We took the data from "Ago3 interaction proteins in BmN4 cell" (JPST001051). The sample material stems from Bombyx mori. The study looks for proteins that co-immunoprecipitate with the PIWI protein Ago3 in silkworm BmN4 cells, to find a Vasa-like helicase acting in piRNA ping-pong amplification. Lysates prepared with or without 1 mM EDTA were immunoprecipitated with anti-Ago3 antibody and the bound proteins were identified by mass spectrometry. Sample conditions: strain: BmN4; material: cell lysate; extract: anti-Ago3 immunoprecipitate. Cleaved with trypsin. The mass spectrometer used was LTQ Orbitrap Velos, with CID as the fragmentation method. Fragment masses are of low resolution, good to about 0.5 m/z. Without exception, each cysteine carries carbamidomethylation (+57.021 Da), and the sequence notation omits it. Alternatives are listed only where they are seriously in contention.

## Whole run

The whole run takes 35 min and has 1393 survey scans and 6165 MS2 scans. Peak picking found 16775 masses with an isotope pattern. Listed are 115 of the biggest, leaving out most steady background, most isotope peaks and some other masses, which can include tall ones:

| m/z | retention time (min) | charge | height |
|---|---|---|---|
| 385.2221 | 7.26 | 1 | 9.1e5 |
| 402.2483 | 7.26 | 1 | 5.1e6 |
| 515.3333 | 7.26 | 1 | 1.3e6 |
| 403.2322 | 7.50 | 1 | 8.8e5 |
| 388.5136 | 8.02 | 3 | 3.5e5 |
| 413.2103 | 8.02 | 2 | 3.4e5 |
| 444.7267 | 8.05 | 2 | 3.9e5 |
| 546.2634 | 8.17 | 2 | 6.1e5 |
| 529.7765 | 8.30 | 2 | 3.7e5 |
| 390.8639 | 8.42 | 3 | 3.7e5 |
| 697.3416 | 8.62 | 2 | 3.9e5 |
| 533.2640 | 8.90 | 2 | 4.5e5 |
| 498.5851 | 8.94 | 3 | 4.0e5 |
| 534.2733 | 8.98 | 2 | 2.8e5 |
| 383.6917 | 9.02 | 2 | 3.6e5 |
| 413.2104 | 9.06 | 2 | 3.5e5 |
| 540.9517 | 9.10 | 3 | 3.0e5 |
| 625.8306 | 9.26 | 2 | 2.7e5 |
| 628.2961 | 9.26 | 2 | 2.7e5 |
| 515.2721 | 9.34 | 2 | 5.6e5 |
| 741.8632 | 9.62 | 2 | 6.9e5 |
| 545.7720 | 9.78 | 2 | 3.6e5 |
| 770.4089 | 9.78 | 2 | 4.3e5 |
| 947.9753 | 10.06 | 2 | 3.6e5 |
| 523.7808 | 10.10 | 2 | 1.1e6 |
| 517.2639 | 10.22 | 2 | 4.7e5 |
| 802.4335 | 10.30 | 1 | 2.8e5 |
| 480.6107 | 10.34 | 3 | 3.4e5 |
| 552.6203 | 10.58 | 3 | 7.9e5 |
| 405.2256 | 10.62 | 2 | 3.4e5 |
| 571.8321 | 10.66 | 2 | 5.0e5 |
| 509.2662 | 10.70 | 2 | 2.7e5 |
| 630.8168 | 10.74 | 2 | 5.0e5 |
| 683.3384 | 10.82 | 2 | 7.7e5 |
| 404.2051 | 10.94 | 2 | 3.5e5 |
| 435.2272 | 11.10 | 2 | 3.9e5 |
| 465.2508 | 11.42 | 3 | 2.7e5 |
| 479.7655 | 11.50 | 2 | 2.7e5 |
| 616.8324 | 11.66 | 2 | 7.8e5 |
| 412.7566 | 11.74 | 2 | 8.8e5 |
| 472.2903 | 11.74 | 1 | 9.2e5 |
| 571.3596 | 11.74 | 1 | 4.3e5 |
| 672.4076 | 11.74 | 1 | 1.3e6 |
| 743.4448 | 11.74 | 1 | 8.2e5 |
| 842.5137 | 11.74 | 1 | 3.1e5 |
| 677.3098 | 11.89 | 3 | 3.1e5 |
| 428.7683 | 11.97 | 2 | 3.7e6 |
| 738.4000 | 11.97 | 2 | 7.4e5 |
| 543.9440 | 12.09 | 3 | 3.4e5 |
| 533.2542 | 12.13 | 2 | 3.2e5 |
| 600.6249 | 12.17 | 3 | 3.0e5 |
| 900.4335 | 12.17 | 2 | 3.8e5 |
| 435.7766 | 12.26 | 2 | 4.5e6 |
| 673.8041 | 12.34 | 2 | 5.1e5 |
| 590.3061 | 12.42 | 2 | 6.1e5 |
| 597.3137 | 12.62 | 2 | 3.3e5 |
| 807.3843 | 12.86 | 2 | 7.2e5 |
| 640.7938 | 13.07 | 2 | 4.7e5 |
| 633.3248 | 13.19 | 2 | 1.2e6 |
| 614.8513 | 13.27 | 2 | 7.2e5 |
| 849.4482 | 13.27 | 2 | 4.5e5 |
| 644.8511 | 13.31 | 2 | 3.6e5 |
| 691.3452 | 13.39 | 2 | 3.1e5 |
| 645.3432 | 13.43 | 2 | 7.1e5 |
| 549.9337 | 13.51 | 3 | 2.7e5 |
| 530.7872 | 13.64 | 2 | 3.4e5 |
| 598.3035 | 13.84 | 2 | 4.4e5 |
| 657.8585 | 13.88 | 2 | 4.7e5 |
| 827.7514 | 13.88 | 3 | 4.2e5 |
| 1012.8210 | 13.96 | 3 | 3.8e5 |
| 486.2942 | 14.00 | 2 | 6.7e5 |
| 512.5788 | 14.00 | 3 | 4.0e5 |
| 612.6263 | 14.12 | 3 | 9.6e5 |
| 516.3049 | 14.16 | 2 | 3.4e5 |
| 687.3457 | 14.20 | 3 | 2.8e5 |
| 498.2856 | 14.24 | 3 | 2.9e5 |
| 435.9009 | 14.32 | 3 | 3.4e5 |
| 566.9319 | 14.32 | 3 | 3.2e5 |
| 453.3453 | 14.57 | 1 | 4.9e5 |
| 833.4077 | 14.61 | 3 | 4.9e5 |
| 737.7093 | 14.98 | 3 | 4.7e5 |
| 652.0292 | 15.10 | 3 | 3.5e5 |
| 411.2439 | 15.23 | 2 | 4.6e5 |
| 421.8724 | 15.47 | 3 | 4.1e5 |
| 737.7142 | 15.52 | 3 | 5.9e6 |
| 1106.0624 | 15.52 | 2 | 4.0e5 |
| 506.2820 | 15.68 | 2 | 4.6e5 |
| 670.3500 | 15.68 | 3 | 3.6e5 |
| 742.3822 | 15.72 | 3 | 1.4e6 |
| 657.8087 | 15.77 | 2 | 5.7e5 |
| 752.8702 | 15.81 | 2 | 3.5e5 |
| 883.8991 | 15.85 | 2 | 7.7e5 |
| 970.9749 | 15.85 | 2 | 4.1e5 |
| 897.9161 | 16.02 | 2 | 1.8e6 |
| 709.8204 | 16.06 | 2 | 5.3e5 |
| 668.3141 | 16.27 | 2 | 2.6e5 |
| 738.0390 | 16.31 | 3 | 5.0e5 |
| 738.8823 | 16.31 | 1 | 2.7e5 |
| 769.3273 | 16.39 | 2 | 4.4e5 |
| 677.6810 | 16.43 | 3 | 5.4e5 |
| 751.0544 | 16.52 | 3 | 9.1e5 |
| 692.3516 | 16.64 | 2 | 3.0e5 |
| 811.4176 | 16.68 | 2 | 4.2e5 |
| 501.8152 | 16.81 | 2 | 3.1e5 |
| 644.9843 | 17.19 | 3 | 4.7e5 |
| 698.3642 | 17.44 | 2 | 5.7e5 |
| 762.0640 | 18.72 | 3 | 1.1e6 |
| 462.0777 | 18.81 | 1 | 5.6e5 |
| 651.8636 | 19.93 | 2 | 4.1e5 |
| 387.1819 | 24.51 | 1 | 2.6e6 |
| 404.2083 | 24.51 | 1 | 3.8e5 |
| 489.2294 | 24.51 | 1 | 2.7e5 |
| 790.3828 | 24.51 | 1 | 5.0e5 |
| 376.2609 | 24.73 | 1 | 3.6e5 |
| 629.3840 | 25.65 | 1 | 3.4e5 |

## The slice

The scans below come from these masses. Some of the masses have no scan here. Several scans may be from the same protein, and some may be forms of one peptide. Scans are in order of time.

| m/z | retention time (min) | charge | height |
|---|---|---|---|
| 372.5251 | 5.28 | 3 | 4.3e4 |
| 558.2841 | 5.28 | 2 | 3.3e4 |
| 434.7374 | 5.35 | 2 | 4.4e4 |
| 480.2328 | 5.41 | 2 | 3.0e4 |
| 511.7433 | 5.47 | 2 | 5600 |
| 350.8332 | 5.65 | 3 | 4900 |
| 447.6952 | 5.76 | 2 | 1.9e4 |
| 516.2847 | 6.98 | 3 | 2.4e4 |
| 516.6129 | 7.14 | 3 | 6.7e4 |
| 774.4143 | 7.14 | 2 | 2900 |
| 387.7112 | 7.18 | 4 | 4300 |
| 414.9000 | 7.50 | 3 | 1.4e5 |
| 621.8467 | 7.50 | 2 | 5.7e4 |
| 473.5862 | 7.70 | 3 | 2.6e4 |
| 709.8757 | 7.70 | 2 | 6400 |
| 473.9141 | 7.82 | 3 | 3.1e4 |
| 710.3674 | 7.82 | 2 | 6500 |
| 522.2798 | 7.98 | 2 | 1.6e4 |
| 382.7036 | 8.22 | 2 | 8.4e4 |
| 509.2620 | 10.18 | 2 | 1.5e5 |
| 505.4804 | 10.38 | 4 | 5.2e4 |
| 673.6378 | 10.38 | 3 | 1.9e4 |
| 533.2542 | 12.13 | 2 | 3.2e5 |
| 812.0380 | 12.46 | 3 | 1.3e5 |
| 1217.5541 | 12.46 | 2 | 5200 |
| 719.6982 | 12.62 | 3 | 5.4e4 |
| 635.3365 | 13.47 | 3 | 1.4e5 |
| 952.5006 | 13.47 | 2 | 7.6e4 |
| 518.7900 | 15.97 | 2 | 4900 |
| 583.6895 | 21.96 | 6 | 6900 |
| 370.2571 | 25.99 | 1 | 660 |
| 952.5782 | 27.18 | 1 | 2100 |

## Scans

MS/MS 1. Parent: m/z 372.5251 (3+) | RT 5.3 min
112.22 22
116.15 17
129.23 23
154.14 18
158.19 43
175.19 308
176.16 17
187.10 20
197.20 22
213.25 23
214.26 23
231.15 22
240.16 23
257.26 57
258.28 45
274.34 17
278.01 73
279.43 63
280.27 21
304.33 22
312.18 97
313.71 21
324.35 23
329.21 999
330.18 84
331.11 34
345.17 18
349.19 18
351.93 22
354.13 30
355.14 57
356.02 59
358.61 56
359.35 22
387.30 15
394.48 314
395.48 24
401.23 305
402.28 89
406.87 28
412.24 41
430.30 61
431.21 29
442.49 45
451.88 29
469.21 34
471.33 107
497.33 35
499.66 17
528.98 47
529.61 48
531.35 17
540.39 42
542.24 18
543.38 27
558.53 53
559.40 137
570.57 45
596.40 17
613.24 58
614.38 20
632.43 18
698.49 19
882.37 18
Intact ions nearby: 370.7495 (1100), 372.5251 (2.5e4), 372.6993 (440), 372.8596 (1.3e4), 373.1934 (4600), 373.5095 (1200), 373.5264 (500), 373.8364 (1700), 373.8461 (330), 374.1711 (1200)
Suggested sequence: RGDTERPER
Estimated confidence: almost certain
Could also be: none close
Protein: UBA domain-containing protein (A0A8R2R5I2)
Identified fragments: a1 = 129.23; y1-NH3 = 158.19; y1 = 175.19; b2-NH3 = 197.20; y4^2+ = 279.43; y2 = 304.33; b3-NH3 = 312.18; b3 = 329.21; y6^2+ = 394.48; y3 = 401.23; y3 M+1 = 402.28; b7^2+ = 406.87; b4-H2O = 412.24; b4 = 430.30; y7^2+ = 451.88; b8^2+ or y8-H2O^2+ = 471.33; y4-NH3 = 540.39; b5 = 559.40

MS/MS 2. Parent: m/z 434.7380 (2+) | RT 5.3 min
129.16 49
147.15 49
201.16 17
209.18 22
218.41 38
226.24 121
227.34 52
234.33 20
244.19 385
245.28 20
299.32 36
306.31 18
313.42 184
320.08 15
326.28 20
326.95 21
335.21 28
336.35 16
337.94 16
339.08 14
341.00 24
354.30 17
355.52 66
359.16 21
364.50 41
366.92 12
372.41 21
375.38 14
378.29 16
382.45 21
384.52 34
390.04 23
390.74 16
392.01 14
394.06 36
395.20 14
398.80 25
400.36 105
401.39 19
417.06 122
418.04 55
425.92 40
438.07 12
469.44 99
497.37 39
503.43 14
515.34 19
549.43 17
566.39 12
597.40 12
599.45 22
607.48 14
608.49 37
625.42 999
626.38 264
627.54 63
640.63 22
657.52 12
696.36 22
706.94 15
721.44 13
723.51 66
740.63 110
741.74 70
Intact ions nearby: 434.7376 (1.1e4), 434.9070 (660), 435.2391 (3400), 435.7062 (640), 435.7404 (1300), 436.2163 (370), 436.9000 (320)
Suggested sequence: GADRPQPK
Estimated confidence: almost certain
Could also be: none close
Protein: UBA domain-containing protein (A0A8R2R5I2)
Identified fragments: y1 = 147.15; b3-H2O or y2-H2O = 226.24; y2 or b3 = 244.19; y5^2+ or b6^2+ = 313.42; y3 = 372.41; b4 = 400.36; b4 M+1 = 401.39; y4 = 469.44; b5 = 497.37; y5 or b6 = 625.42; y6-NH3 = 723.51; y6 = 740.63

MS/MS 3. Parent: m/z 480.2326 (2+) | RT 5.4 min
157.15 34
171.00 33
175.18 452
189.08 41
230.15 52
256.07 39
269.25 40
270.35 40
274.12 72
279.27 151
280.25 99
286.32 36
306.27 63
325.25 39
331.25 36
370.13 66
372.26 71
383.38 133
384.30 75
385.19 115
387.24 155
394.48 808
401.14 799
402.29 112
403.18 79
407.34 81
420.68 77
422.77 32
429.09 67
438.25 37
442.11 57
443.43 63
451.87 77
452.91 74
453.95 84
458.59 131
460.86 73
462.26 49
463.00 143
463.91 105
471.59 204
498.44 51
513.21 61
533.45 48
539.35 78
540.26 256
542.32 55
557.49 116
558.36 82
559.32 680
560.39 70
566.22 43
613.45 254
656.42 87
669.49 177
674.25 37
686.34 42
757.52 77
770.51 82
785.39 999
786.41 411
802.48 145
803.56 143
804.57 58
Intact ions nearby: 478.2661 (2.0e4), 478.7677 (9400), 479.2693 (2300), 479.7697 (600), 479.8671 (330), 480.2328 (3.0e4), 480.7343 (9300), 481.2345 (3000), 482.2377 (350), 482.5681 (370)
Against scan 1, the neutral mass is about 156.10 Da lighter. The peaks in common include scan 1's y1, y3, y4^2+ and y6^2+. Shifted by that mass: that scan's b4 to 274.12 (b3 here).
Suggested sequence: GDTERPER
Estimated confidence: almost certain
Could also be: none close
Protein: UBA domain-containing protein (A0A8R2R5I2)
Identified fragments: y1-H2O = 157.15; y1 = 175.18; b3-H2O = 256.07; b3 = 274.12; y4^2+ = 279.27; b4-H2O = 385.19; y6^2+ = 394.48; y3 = 401.14; y3 M+1 = 402.29; prec-H2O^2+ = 471.59; y4-H2O = 539.35; y4-NH3 = 540.26; b5-NH3 = 542.32; y4 = 557.49; b5 = 559.32; b5 M+1 = 560.39; b6 = 656.42; y5-NH3 = 669.49; y5 = 686.34; y6-NH3 = 770.51; b7 = 785.39; b7 M+1 = 786.41

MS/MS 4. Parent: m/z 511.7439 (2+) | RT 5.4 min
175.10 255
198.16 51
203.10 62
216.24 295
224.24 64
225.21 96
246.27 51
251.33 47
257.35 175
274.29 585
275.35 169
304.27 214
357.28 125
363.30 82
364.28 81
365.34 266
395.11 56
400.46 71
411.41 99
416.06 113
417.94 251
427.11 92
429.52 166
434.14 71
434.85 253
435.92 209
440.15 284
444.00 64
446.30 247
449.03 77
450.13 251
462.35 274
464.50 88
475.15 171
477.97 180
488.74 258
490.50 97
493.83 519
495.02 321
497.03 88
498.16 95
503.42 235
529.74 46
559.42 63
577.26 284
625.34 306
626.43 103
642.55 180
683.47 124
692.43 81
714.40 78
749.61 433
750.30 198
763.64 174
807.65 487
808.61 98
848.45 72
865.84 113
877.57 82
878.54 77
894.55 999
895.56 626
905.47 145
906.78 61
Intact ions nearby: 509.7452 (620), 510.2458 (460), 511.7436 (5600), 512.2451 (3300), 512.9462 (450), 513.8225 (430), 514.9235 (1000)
Suggested sequence: KSDDSSEVR
Estimated confidence: almost certain
Could also be: none close
Protein: UBA domain-containing protein (A0A8R2R5I2)
Identified fragments: y1 = 175.10; b2-H2O = 198.16; b2 = 216.24; y2-NH3 = 257.35; y2 = 274.29; b4 = 446.30; y4 = 490.50; y5-H2O = 559.42; y5 = 577.26; y6 = 692.43; b7 = 749.61; y7 = 807.65; y7 M+1 = 808.61; b8 = 848.45; y8 = 894.55; y8 M+1 = 895.56

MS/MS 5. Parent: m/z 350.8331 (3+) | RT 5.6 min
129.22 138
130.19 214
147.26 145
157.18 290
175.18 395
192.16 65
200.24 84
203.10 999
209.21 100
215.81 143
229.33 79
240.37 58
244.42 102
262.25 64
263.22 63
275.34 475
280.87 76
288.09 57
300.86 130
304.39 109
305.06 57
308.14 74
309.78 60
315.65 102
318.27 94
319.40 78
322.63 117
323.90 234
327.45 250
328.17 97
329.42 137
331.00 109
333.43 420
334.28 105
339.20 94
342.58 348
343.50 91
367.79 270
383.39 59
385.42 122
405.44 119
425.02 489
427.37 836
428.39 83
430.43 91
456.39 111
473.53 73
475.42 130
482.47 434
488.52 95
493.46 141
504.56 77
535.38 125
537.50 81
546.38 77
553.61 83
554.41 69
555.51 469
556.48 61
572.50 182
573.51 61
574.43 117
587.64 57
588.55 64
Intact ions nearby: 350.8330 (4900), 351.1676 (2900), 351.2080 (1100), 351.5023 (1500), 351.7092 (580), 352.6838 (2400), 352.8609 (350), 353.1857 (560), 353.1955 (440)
Suggested sequence: SDDSSEVRR
Estimated confidence: more likely than not
Could also be: none close
Protein: UBA domain-containing protein (A0A8R2R5I2), if the peptide is right
Identified fragments: y1 = 175.18; b2 or b4^2+ = 203.10; b3 = 318.27; y5^2+ = 323.90; y7^2+ = 425.02; y3 = 430.43; y8^2+ = 482.47

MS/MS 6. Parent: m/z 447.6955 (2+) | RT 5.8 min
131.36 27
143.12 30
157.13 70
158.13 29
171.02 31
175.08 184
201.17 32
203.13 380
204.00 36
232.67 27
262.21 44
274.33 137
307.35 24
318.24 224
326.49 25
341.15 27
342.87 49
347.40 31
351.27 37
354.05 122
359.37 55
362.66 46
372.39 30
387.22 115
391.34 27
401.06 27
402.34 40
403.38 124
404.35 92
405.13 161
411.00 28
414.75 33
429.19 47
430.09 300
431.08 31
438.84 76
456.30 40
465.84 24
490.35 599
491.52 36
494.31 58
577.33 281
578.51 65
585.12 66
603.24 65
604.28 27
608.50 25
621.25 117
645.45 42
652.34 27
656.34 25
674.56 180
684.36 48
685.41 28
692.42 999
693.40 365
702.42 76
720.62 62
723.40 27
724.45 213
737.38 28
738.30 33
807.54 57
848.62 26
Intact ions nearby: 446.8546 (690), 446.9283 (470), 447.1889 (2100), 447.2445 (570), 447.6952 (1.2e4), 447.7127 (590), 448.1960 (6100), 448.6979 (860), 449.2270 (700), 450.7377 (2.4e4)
Compared with scan 4, this peptide measures about 128.10 Da lighter. The peaks in common include that scan's y2, y4, y5, y6 and y7. Moved by the same mass: scan 4's b4 to 318.24 (b3 here), b7 to 621.25 (b6 here).
Suggested sequence: SDDSSEVR
Estimated confidence: almost certain
Could also be: none close
Protein: UBA domain-containing protein (A0A8R2R5I2)
Identified fragments: y1 or a2 = 175.08; b2 = 203.13; y2 = 274.33; b3 = 318.24; b4-H2O = 387.22; y3 = 403.38; b4 = 405.13; y4 = 490.35; y4 M+1 = 491.52; y5 = 577.33; y5 M+1 = 578.51; b6-H2O = 603.24; b6-H2O M+1 = 604.28; b6 = 621.25; y6 = 692.42; y6 M+1 = 693.40; b7-H2O = 702.42; y7 = 807.54

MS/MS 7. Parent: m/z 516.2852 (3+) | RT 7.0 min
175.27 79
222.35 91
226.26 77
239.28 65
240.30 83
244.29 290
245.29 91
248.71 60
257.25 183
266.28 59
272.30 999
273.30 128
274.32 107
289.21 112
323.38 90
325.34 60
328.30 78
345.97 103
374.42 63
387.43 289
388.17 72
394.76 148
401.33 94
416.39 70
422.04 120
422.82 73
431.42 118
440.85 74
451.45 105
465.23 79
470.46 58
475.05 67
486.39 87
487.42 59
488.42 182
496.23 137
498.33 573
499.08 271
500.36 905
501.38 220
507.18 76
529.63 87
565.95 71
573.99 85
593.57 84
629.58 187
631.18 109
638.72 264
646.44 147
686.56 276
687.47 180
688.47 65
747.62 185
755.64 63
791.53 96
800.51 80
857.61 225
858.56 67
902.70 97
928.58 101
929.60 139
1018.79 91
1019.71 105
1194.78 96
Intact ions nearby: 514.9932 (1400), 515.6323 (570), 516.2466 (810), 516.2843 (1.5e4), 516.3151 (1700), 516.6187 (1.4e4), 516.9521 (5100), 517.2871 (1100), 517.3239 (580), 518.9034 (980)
Suggested sequence: KKPPAPAGNGEVEPR
Estimated confidence: almost certain
Could also be: none close
Protein: UBA domain-containing protein (A0A8R2R5I2)
Identified fragments: y1 = 175.27; b4^2+ = 226.26; b2-H2O = 239.28; b2-NH3 = 240.30; b2 = 257.25; y2 = 272.30; b7^2+ = 345.97; b8^2+ = 374.42; y3 = 401.33; b9^2+ = 431.42; b4 = 451.45; y9^2+ = 465.23; y4 = 500.36; y4 M+1 = 501.38; b12^2+ = 573.99; y5 or b13-H2O^2+ = 629.58; b13^2+ = 638.72; y6 = 686.56; b8 = 747.62; y7 = 800.51; y8 = 857.61; y8 M+1 = 858.56; y9 = 928.58

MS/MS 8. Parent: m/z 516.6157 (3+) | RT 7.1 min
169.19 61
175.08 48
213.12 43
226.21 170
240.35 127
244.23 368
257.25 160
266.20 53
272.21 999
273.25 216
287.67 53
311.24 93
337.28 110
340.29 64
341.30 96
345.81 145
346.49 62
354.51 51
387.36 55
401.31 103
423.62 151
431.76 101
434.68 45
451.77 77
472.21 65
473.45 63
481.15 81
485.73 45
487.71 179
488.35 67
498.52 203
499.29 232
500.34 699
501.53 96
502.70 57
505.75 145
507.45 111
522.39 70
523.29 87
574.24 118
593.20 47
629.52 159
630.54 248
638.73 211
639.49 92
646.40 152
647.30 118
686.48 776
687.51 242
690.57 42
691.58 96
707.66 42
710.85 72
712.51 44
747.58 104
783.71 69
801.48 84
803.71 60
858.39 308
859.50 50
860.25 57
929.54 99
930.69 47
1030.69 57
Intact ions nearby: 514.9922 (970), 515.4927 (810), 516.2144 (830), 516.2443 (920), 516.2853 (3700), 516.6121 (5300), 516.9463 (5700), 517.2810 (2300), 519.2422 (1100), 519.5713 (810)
Against scan 7, this peptide measures about 0.99 Da heavier. The peaks in common include that scan's b8, b9^2+, b12^2+, b13^2+, y1, y2, y4 and y6.
Suggested sequence: KKPPAPAGN[Deamidated]GEVEPR
Estimated confidence: almost certain
Could also be: none close
Protein: UBA domain-containing protein (A0A8R2R5I2)
Identified fragments: y1 = 175.08; b4^2+ = 226.21; b2 = 257.25; y2 = 272.21; b7^2+ = 345.81; y3 or y7^2+ = 401.31; b9^2+ = 431.76; y4 = 500.34; y4 M+1 = 501.53; b5 = 522.39; b12^2+ = 574.24; y5 = 629.52; b13^2+ = 638.73; y13^2+ = 646.40; y6 = 686.48; b7 = 690.57; b8 = 747.58; y7 = 801.48; y8 = 858.39; y8 M+1 = 859.50; y9 = 929.54; y9 M+1 = 930.69

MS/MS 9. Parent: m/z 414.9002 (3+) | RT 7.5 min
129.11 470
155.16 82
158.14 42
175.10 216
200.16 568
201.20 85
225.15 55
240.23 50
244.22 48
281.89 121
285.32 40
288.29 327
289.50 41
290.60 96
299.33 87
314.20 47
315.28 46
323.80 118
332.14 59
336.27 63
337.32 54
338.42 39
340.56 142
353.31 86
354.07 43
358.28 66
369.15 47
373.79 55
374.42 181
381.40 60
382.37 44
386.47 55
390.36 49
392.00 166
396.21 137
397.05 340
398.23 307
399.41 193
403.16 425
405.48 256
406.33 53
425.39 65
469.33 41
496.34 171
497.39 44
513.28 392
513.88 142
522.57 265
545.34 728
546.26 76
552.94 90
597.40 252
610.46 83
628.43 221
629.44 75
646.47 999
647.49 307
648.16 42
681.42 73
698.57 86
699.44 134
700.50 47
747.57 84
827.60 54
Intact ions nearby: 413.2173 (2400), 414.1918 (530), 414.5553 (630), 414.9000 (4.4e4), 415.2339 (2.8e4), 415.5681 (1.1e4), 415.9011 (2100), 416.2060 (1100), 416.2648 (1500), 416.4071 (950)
Suggested sequence: AKPQATTEQLR
Estimated confidence: almost certain
Could also be: none close
Protein: UBA domain-containing protein (A0A8R2R5I2)
Identified fragments: y1-NH3 = 158.14; y1 = 175.10; b2 = 200.16; y2 = 288.29; b6^2+ = 299.33; y5^2+ = 323.80; y6^2+ = 374.42; b8-H2O^2+ = 405.48; b4 = 425.39; b9-H2O^2+ = 469.33; b5 = 496.34; b5 M+1 = 497.39; y9^2+ = 522.57; y4 = 545.34; y4 M+1 = 546.26; b6 = 597.40; y5-H2O = 628.43; y5-H2O M+1 = 629.44; y5 = 646.47; y5 M+1 = 647.49; b7-NH3 = 681.42; b7 = 698.57; y6 = 747.57; b8 = 827.60

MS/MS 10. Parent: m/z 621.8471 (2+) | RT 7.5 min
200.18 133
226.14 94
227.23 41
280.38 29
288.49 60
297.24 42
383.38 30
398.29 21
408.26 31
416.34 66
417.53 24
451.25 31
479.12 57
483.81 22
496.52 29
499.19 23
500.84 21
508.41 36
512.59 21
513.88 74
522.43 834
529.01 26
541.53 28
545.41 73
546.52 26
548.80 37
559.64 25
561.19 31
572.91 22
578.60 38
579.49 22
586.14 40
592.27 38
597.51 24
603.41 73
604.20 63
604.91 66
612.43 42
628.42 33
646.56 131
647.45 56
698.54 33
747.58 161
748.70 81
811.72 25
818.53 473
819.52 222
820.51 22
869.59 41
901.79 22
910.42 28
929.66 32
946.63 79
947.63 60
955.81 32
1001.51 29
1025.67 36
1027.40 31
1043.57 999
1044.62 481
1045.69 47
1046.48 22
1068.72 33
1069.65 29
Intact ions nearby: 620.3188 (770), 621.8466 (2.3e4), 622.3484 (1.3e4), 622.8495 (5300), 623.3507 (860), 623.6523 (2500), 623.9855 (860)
Same neutral mass as scan 9, in a different charge state and at about the same time. Shared peaks include scan 9's b2, b5, b6, b7, y4, y5, y6 and y9^2+.
Suggested sequence: AKPQATTEQLR
Estimated confidence: almost certain
Could also be: none close
Protein: UBA domain-containing protein (A0A8R2R5I2)
Identified fragments: b2 = 200.18; b3 = 297.24; b4-NH3 = 408.26; y3 = 416.34; y3 M+1 = 417.53; b5 = 496.52; y9^2+ = 522.43; y4 = 545.41; y4 M+1 = 546.52; b6 = 597.51; y5-H2O = 628.42; y5 = 646.56; y5 M+1 = 647.45; b7 = 698.54; y6 = 747.58; y6 M+1 = 748.70; y7 = 818.53; y7 M+1 = 819.52; y8 = 946.63; y8 M+1 = 947.63; y9-H2O = 1025.67; y9 = 1043.57; y9 M+1 = 1044.62; b10 = 1068.72

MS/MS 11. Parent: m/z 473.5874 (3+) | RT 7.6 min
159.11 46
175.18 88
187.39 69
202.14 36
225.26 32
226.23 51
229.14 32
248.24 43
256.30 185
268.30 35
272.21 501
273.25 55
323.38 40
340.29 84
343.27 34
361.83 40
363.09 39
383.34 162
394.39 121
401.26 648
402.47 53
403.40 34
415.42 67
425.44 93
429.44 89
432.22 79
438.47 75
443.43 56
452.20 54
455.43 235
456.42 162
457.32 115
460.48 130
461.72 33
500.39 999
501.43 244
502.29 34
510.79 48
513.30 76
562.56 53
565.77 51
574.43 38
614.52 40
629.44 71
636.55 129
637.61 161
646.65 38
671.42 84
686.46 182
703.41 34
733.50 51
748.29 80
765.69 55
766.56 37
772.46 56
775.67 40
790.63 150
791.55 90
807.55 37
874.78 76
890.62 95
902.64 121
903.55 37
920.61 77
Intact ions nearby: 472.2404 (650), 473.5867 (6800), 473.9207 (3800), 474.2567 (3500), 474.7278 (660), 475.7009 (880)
Against scan 7, the neutral mass is about 128.09 Da lighter. The peaks in common include scan 7's y1, y2, y3, y4 and y6. Shifted by that mass, divided by the ion's charge: that scan's b4 to 323.38 (b3 here), b13^2+ to 574.43 (b12^2+ here).
Suggested sequence: KPPAPAGNGEVEPR
Estimated confidence: almost certain
Could also be: none close
Protein: UBA domain-containing protein (A0A8R2R5I2)
Identified fragments: y1 = 175.18; b2 = 226.23; y2 = 272.21; b3 = 323.38; y3-H2O = 383.34; b4 = 394.39; y3 = 401.26; y8^2+ = 429.44; b10^2+ = 460.48; y4 = 500.39; y4 M+1 = 501.43; y10^2+ = 513.30; b6 = 562.56; b12^2+ = 574.43; y5 = 629.44; y6 = 686.46; b8 = 733.50; b9 = 790.63; b9 M+1 = 791.55

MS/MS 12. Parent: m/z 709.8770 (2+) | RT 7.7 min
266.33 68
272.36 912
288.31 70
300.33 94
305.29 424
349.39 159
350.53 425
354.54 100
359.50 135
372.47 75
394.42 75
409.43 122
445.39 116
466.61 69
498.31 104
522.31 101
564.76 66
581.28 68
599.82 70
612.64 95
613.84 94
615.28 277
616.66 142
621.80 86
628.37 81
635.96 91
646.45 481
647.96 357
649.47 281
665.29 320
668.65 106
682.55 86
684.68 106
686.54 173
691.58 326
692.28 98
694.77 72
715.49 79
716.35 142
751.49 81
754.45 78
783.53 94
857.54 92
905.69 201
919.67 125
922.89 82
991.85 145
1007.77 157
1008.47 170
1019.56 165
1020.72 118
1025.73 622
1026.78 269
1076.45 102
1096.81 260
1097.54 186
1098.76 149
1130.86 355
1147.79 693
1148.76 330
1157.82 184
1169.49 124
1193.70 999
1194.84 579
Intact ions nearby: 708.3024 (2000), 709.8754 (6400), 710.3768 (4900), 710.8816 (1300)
Same neutral mass as scan 11, at another charge and at about the same time. Shared peaks include that scan's b4, y2 and y6.
Suggested sequence: KPPAPAGNGEVEPR
Estimated confidence: almost certain
Could also be: none close
Protein: UBA domain-containing protein (A0A8R2R5I2)
Identified fragments: y2 = 272.36; b3-H2O = 305.29; b4 = 394.42; y6 = 686.54; b8-H2O = 715.49; y7-NH3 = 783.53; y8 = 857.54; b10 = 919.67; y10 = 1025.73; y10 M+1 = 1026.78; y11 = 1096.81; b12 = 1147.79; b12 M+1 = 1148.76; y12 = 1193.70; y12 M+1 = 1194.84

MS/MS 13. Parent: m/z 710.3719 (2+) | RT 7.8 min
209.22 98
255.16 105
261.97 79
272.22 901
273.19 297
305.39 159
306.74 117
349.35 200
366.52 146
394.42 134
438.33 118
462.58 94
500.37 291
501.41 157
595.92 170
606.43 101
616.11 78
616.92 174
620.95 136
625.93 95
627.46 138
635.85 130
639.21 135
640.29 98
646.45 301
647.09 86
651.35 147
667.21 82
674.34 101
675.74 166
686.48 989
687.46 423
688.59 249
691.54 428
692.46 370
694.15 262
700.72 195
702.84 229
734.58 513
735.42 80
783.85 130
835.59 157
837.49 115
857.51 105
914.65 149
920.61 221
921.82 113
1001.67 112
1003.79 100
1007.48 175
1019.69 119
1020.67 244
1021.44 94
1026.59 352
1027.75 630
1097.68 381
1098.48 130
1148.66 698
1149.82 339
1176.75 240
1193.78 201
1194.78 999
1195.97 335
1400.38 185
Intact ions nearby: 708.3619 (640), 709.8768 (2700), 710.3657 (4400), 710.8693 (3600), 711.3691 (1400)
Relative to scan 11, the neutral mass is about 0.99 Da heavier. The peaks in common include scan 11's b4, y2, y4 and y6.
Suggested sequence: KPPAPAGN[Deamidated]GEVEPR
Estimated confidence: highly likely
Could also be: none close
Protein: UBA domain-containing protein (A0A8R2R5I2)
Identified fragments: b2-NH3 = 209.22; y2 = 272.22; b3-H2O = 305.39; b4 = 394.42; y4 = 500.37; y13^2+ = 646.45; y6 = 686.48; y6 M+1 = 687.46; b8 = 734.58; b8 M+1 = 735.42; b10 = 920.61; b11-H2O = 1001.67; b11 = 1019.69; y10 = 1026.59; y11 = 1097.68; y11 M+1 = 1098.48; b12 = 1148.66; b12 M+1 = 1149.82; y12 = 1194.78; y12 M+1 = 1195.97

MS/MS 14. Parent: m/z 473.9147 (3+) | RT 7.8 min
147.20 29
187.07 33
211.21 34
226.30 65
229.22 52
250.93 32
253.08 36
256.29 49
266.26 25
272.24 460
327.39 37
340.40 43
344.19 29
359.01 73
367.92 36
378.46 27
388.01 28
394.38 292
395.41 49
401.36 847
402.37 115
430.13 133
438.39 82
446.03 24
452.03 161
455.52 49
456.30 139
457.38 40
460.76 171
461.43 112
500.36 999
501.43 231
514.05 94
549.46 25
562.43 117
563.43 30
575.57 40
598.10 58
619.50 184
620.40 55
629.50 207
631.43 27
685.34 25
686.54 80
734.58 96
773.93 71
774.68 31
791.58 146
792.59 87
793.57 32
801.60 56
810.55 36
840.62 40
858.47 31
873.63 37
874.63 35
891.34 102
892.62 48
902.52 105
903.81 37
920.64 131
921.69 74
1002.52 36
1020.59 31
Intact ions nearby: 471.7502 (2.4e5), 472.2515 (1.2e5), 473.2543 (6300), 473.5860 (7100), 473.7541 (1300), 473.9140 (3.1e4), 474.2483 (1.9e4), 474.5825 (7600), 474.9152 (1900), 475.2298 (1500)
Same neutral mass as scan 13, at another charge and at about the same time. The peaks in common include that scan's b4, b8, b10, y2, y4 and y6.
Suggested sequence: KPPAPAGN[Deamidated]GEVEPR
Estimated confidence: highly likely
Could also be: none close
Protein: UBA domain-containing protein (A0A8R2R5I2)
Identified fragments: b2 = 226.30; y2 = 272.24; b8^2+ = 367.92; b4 = 394.38; b4 M+1 = 395.41; y3 = 401.36; y3 M+1 = 402.37; y8^2+ = 430.13; b10-H2O^2+ = 452.03; y9-H2O^2+ = 456.30; b10^2+ = 460.76; y4 = 500.36; y4 M+1 = 501.43; y10^2+ = 514.05; y11^2+ = 549.46; b6 = 562.43; b6 M+1 = 563.43; y12^2+ = 598.10; b7 = 619.50; b7 M+1 = 620.40; y5 = 629.50; y6 = 686.54; b8 = 734.58; b9 = 791.58; b9 M+1 = 792.59; y7 = 801.60; y8 = 858.47; b10-H2O = 902.52; b10 = 920.64; b10 M+1 = 921.69

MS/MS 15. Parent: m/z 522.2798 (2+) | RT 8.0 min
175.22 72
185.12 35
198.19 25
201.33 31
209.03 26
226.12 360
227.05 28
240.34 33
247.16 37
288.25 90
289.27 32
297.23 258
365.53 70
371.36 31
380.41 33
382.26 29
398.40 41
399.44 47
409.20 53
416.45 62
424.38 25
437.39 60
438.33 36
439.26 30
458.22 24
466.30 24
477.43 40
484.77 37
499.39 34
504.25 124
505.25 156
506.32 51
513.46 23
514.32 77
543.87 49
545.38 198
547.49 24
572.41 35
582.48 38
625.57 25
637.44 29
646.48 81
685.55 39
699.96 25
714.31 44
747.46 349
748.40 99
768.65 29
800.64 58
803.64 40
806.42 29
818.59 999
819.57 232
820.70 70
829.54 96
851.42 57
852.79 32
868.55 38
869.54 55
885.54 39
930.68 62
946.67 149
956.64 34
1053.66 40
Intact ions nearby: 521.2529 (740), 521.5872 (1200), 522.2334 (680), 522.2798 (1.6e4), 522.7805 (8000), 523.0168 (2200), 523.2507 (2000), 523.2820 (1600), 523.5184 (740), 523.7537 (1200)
Relative to scan 9, this peptide measures about 199.13 Da lighter. Shared peaks include scan 9's y1, y2, y4, y5 and y6. Shifted by that mass: that scan's b4 to 226.12 (b2 here), b5 to 297.23 (b3 here), b7 to 499.39 (b5 here).
Suggested sequence: PQATTEQLR
Estimated confidence: almost certain
Could also be: none close
Protein: UBA domain-containing protein (A0A8R2R5I2)
Identified fragments: y1 = 175.22; a2 = 198.19; b2 = 226.12; y2 = 288.25; b3 = 297.23; y3 = 416.45; b5 = 499.39; y4 = 545.38; y5 = 646.48; y6 = 747.46; y6 M+1 = 748.40; y7 = 818.59; y7 M+1 = 819.57; b8 = 869.54; y8 = 946.67

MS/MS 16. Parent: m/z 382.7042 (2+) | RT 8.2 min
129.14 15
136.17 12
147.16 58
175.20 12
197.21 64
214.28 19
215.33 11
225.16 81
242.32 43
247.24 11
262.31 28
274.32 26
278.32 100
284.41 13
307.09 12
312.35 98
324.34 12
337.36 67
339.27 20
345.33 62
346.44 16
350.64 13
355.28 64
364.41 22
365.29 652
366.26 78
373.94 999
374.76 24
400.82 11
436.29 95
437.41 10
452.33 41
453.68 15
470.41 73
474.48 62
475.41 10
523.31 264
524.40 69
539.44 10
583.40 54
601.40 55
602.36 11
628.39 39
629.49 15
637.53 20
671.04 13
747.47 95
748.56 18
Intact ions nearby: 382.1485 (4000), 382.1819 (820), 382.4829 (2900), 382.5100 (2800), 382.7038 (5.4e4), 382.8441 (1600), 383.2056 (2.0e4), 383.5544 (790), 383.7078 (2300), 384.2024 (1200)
Suggested sequence: QLSASMK
Estimated confidence: more likely than not
Could also be: none close
Protein: UBA domain-containing protein (A0A8R2R5I2), if the peptide is right
Identified fragments: y1 = 147.16; b2-NH3 = 225.16; b2 = 242.32; y5^2+ = 262.31; y2 = 278.32; b3-NH3 = 312.35; y3 = 365.29; y3 M+1 = 366.26; prec-H2O^2+ = 373.94; y4 = 436.29; y4 M+1 = 437.41; b5-NH3 = 470.41; y5 = 523.31; y5 M+1 = 524.40; b6-NH3 = 601.40; b6-NH3 M+1 = 602.36

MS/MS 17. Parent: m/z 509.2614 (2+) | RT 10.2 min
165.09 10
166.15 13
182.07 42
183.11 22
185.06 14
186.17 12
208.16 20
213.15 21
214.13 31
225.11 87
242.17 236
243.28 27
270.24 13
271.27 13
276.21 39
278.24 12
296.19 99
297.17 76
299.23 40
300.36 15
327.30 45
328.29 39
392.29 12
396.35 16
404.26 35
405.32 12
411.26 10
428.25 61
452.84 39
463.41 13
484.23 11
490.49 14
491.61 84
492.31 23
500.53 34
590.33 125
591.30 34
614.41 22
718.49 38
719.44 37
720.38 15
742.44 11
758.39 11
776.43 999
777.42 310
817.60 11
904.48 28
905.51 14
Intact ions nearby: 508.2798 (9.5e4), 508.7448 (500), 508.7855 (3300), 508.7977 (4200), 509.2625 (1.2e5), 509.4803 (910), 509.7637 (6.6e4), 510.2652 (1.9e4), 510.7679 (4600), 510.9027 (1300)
Suggested sequence: IQGEWQTR
Estimated confidence: almost certain
Could also be: none close
Protein: UBA domain-containing protein (A0A8R2R5I2)
Identified fragments: a2 = 214.13; b2-NH3 = 225.11; b2 = 242.17; y2 = 276.21; b3 = 299.23; y3 = 404.26; y3 M+1 = 405.32; b4 = 428.25; y7^2+ = 452.84; prec-H2O^2+ = 500.53; y4 = 590.33; y4 M+1 = 591.30; b5 = 614.41; b6 = 742.44; y6 = 776.43; y6 M+1 = 777.42; y7 = 904.48; y7 M+1 = 905.51

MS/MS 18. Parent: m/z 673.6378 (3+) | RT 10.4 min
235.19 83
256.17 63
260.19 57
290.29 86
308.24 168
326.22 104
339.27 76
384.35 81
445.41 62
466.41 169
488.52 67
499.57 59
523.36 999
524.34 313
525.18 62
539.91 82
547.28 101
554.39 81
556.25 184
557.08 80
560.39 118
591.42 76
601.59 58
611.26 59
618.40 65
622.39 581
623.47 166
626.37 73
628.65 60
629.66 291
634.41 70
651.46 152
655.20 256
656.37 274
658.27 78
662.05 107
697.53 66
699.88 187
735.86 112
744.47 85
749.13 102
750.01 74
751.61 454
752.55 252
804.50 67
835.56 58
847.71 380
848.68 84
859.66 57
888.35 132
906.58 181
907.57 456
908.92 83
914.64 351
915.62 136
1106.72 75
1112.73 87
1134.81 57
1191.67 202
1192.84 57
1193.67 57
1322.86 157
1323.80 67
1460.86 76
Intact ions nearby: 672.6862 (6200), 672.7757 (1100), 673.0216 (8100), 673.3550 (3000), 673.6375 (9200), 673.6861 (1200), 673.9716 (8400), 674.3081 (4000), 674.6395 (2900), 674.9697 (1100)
Suggested sequence: STHPHHMGGYYEVGYGAR
Estimated confidence: almost certain
Could also be: none close
Protein: UBA domain-containing protein (A0A8R2R5I2)
Identified fragments: b3-H2O = 308.24; b3 = 326.22; y4 = 466.41; y5 = 523.36; y5 M+1 = 524.34; b5 = 560.39; y16^3+ = 611.26; y6 = 622.39; y6 M+1 = 623.47; y12^2+ = 662.05; b6 = 697.53; b13^2+ = 749.13; y7 = 751.61; y7 M+1 = 752.55; y15^2+ = 847.71; y8 = 914.64; y8 M+1 = 915.62; y10 = 1134.81; y11 = 1191.67; y11 M+1 = 1192.84; y12 = 1322.86; y12 M+1 = 1323.80

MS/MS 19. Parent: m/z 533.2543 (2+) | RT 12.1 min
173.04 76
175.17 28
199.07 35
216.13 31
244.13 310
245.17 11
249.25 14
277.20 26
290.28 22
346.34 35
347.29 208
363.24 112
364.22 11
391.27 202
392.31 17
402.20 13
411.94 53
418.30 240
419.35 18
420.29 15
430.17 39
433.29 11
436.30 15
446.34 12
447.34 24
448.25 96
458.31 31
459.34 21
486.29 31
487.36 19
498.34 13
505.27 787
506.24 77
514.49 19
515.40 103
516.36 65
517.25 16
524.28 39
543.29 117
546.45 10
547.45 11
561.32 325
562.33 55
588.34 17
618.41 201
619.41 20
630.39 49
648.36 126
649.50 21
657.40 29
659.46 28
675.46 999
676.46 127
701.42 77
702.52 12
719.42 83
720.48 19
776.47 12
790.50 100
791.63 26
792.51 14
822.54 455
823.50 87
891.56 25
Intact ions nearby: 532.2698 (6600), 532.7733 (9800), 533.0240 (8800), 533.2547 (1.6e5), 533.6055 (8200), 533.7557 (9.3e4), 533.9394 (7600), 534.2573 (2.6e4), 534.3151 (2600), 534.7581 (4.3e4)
Suggested sequence: DGAFGLSAGDR
Estimated confidence: almost certain
Could also be: none close
Protein: UBA domain-containing protein (A0A8R2R5I2)
Identified fragments: b2 = 173.04; y1 = 175.17; a3 = 216.13; b3 = 244.13; y2 = 290.28; y3 = 347.29; a4 = 363.24; b4 = 391.27; b4 M+1 = 392.31; y8^2+ = 411.94; y4 = 418.30; y4 M+1 = 419.35; b5-H2O = 430.17; y9^2+ = 447.34; b5 = 448.25; y5 = 505.27; y5 M+1 = 506.24; prec-H2O^2+ = 524.28; b6-H2O = 543.29; b6 = 561.32; b6 M+1 = 562.33; y6 = 618.41; y6 M+1 = 619.41; b7-H2O = 630.39; b7 = 648.36; b7 M+1 = 649.50; y7-H2O = 657.40; y7 = 675.46; y7 M+1 = 676.46; b8-H2O = 701.42; b8-H2O M+1 = 702.52; b8 = 719.42; b8 M+1 = 720.48; b9 = 776.47; y8 = 822.54; y8 M+1 = 823.50; b10 = 891.56

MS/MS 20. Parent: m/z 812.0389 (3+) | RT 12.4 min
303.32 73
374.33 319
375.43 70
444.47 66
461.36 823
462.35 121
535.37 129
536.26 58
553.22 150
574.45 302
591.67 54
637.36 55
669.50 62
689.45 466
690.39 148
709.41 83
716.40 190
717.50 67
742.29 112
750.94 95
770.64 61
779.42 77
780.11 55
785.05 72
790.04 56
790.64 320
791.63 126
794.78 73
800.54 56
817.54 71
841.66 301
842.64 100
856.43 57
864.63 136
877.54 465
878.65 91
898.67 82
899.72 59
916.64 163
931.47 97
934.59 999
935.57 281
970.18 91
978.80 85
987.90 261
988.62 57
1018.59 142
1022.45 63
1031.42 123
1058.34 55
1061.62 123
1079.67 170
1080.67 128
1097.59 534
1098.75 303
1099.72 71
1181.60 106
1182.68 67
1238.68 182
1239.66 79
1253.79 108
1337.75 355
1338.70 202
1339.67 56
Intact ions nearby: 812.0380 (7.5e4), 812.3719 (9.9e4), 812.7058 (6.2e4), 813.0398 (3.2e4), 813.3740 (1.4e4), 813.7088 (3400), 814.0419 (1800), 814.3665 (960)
Suggested sequence: HDNSVYTSNYGVYGSTDISAQR
Estimated confidence: almost certain
Could also be: none close
Protein: UBA domain-containing protein (A0A8R2R5I2)
Identified fragments: y2 = 303.32; y3 = 374.33; y3 M+1 = 375.43; y4 = 461.36; y4 M+1 = 462.35; b5-H2O = 535.37; b5 = 553.22; y5 = 574.45; b12^2+ = 669.50; y6 = 689.45; y6 M+1 = 690.39; b6 = 716.40; b6 M+1 = 717.50; b13^2+ = 750.94; b14^2+ = 779.42; y7 = 790.64; y7 M+1 = 791.63; b7 = 817.54; b16-H2O^2+ = 864.63; y8 = 877.54; y8 M+1 = 878.65; y9-H2O = 916.64; y9 = 934.59; y9 M+1 = 935.57; b18^2+ = 987.90; b9 = 1018.59; b19^2+ = 1031.42; y10-H2O = 1079.67; y10-H2O M+1 = 1080.67; y10 = 1097.59; y10 M+1 = 1098.75; b10 = 1181.60; b10 M+1 = 1182.68; b11 = 1238.68; b11 M+1 = 1239.66; y12 = 1253.79; b12 = 1337.75; b12 M+1 = 1338.70

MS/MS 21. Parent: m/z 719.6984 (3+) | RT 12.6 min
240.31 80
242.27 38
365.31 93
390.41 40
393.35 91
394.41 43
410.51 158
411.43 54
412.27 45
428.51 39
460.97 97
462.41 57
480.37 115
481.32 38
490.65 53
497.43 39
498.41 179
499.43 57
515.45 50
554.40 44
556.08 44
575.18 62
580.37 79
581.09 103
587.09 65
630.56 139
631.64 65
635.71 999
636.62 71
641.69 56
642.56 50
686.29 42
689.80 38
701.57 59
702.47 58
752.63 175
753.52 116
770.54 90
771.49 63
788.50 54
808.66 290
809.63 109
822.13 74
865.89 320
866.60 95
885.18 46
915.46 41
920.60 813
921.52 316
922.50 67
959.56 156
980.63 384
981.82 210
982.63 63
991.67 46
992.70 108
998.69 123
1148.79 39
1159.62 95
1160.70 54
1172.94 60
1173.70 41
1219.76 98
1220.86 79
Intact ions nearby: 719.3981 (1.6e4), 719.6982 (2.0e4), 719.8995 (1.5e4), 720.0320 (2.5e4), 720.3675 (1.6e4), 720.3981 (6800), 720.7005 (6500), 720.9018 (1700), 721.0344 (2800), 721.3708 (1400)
Suggested sequence: QLSVSGSEPLPAAPAPQHYAH
Estimated confidence: almost certain
Could also be: none close
Protein: UBA domain-containing protein (A0A8R2R5I2)
Identified fragments: b2 = 242.27; y3 = 390.41; b4-H2O = 410.51; b4 = 428.51; y8^2+ = 460.97; b5-H2O = 497.43; b5-NH3 = 498.41; b5-NH3 M+1 = 499.43; b5 = 515.45; b6-H2O = 554.40; y11^2+ = 580.37; b8-H2O = 770.54; b8 = 788.50; y16^2+ = 822.13; y17^2+ = 865.89; y8 = 920.60; y8 M+1 = 921.52; b10-H2O = 980.63; b10-H2O M+1 = 981.82; y9 = 991.67; b20-H2O^2+ = 992.70; b10 = 998.69; b12-H2O = 1148.79; y11 = 1159.62; y11 M+1 = 1160.70; b13-H2O = 1219.76; b13-H2O M+1 = 1220.86

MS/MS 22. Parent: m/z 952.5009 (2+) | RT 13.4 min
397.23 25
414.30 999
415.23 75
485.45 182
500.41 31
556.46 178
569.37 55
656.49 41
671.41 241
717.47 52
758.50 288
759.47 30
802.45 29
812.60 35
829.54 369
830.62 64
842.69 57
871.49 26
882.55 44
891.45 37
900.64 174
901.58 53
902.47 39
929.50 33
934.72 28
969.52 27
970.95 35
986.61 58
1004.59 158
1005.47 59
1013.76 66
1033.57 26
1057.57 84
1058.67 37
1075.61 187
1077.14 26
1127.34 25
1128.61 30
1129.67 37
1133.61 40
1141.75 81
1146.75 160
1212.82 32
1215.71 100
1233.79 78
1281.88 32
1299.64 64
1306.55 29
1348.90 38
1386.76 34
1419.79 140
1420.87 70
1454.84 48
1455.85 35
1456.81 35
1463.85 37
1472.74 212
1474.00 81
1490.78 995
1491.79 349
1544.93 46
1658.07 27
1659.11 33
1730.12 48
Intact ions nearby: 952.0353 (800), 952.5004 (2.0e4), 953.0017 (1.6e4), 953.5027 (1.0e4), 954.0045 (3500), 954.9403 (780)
Suggested sequence: VFIASSSAQLAASDAAPAAR
Estimated confidence: almost certain
Could also be: none close
Protein: UBA domain-containing protein (A0A8R2R5I2)
Identified fragments: y4 = 414.30; y4 M+1 = 415.23; y5 = 485.45; b5-H2O = 500.41; y6 = 556.46; y7 = 671.41; y8 = 758.50; y8 M+1 = 759.47; y9-NH3 = 812.60; y9 = 829.54; y9 M+1 = 830.62; y10-H2O = 882.55; b9 = 891.45; y10 = 900.64; y10 M+1 = 901.58; b10-H2O = 986.61; b10 = 1004.59; b10 M+1 = 1005.47; y11 = 1013.76; b11-H2O = 1057.57; b11 = 1075.61; b12-H2O = 1128.61; b12-NH3 = 1129.67; y12 = 1141.75; b12 = 1146.75; y13 = 1212.82; b13-H2O = 1215.71; b13 = 1233.79; y14-H2O = 1281.88; y14 = 1299.64; b14 = 1348.90; y15 = 1386.76; b15 = 1419.79; b15 M+1 = 1420.87; y16-NH3 = 1456.81; b16-H2O = 1472.74; y16 = 1474.00; b16 = 1490.78; b16 M+1 = 1491.79; y17 = 1544.93; y18 = 1658.07; b18 = 1659.11; b19 = 1730.12

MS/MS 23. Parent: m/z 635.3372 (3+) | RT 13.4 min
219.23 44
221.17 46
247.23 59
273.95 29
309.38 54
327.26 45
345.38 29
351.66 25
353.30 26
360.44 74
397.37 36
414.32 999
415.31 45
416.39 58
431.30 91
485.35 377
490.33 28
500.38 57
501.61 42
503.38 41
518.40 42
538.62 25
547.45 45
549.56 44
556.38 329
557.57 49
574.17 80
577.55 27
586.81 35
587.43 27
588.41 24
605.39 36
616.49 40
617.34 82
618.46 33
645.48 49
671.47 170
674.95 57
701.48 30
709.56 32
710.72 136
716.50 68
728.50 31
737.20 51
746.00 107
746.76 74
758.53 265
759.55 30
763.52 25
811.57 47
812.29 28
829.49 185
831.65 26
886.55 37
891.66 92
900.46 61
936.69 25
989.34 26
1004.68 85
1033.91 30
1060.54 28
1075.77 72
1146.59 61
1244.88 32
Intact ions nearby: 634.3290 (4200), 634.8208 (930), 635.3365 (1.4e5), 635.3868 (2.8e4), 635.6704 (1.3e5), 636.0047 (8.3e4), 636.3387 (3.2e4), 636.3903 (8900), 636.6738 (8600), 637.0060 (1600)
Same neutral mass as scan 22, in a different charge state and at about the same time. The peaks in common include that scan's b12, y4, y5, y6, y7, y8, y9 and y10.
Suggested sequence: VFIASSSAQLAASDAAPAAR
Estimated confidence: almost certain
Could also be: none close
Protein: UBA domain-containing protein (A0A8R2R5I2)
Identified fragments: a2 = 219.23; b2 = 247.23; b3 = 360.44; y4 = 414.32; b4 = 431.30; y5 = 485.35; b5-H2O = 500.38; b5 = 518.40; y6 = 556.38; y6 M+1 = 557.57; b6-H2O = 587.43; b6 = 605.39; b13^2+ = 617.34; y7 = 671.47; b14^2+ = 674.95; b15^2+ = 710.72; b16^2+ = 746.00; y8 = 758.53; y8 M+1 = 759.55; b8 = 763.52; y9-H2O = 811.57; y9 = 829.49; b9 = 891.66; y10 = 900.46; b10 = 1004.68; b11 = 1075.77; b12 = 1146.59

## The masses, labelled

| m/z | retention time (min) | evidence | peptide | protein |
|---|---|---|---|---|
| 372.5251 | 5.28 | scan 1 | RGDTERPER | UBA domain-containing protein (A0A8R2R5I2) |
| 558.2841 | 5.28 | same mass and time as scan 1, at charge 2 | RGDTERPER | UBA domain-containing protein (A0A8R2R5I2) |
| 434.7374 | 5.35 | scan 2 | GADRPQPK | UBA domain-containing protein (A0A8R2R5I2) |
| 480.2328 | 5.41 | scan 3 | GDTERPER | UBA domain-containing protein (A0A8R2R5I2) |
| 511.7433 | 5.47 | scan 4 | KSDDSSEVR | UBA domain-containing protein (A0A8R2R5I2) |
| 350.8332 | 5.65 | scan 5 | SDDSSEVRR (uncertain) | UBA domain-containing protein (A0A8R2R5I2), if the peptide is right |
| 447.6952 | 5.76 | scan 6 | SDDSSEVR | UBA domain-containing protein (A0A8R2R5I2) |
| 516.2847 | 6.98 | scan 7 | KKPPAPAGNGEVEPR | UBA domain-containing protein (A0A8R2R5I2) |
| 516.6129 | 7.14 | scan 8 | KKPPAPAGN[Deamidated]GEVEPR | UBA domain-containing protein (A0A8R2R5I2) |
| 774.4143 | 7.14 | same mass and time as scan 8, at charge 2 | KKPPAPAGN[Deamidated]GEVEPR | UBA domain-containing protein (A0A8R2R5I2) |
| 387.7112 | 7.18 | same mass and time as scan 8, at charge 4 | KKPPAPAGN[Deamidated]GEVEPR | UBA domain-containing protein (A0A8R2R5I2) |
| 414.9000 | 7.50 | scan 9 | AKPQATTEQLR | UBA domain-containing protein (A0A8R2R5I2) |
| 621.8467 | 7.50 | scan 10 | AKPQATTEQLR | UBA domain-containing protein (A0A8R2R5I2) |
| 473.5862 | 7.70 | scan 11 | KPPAPAGNGEVEPR | UBA domain-containing protein (A0A8R2R5I2) |
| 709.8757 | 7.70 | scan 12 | KPPAPAGNGEVEPR | UBA domain-containing protein (A0A8R2R5I2) |
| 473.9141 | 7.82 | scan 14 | KPPAPAGN[Deamidated]GEVEPR | UBA domain-containing protein (A0A8R2R5I2) |
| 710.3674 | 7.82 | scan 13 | KPPAPAGN[Deamidated]GEVEPR | UBA domain-containing protein (A0A8R2R5I2) |
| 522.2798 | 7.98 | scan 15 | PQATTEQLR | UBA domain-containing protein (A0A8R2R5I2) |
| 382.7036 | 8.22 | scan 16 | QLSASMK (uncertain) | UBA domain-containing protein (A0A8R2R5I2), if the peptide is right |
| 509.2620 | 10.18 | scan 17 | IQGEWQTR | UBA domain-containing protein (A0A8R2R5I2) |
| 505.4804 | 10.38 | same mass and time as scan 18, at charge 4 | STHPHHMGGYYEVGYGAR | UBA domain-containing protein (A0A8R2R5I2) |
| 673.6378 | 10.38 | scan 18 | STHPHHMGGYYEVGYGAR | UBA domain-containing protein (A0A8R2R5I2) |
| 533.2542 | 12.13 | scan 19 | DGAFGLSAGDR | UBA domain-containing protein (A0A8R2R5I2) |
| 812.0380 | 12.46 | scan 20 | HDNSVYTSNYGVYGSTDISAQR | UBA domain-containing protein (A0A8R2R5I2) |
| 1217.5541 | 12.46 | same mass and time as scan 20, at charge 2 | HDNSVYTSNYGVYGSTDISAQR | UBA domain-containing protein (A0A8R2R5I2) |
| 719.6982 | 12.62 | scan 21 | QLSVSGSEPLPAAPAPQHYAH | UBA domain-containing protein (A0A8R2R5I2) |
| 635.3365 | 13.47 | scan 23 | VFIASSSAQLAASDAAPAAR | UBA domain-containing protein (A0A8R2R5I2) |
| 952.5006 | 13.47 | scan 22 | VFIASSSAQLAASDAAPAAR | UBA domain-containing protein (A0A8R2R5I2) |
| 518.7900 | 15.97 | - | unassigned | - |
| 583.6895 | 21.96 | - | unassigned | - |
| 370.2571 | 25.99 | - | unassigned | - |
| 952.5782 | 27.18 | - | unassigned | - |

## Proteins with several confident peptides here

- Scans 1, 2, 3, 4, 6, 7, 8, 9, 10, 11, 12, 13, 14, 15, 17, 18, 19, 20, 21, 22 and 23: 15 peptides of UBA domain-containing protein (A0A8R2R5I2). These scans cover residues 26-33, 36-46, 54-62, 104-111, 116-130, 142-150, 232-251, 346-367, 486-506 and 693-721 of its 914 residues. Scans 5 and 16 may belong here too.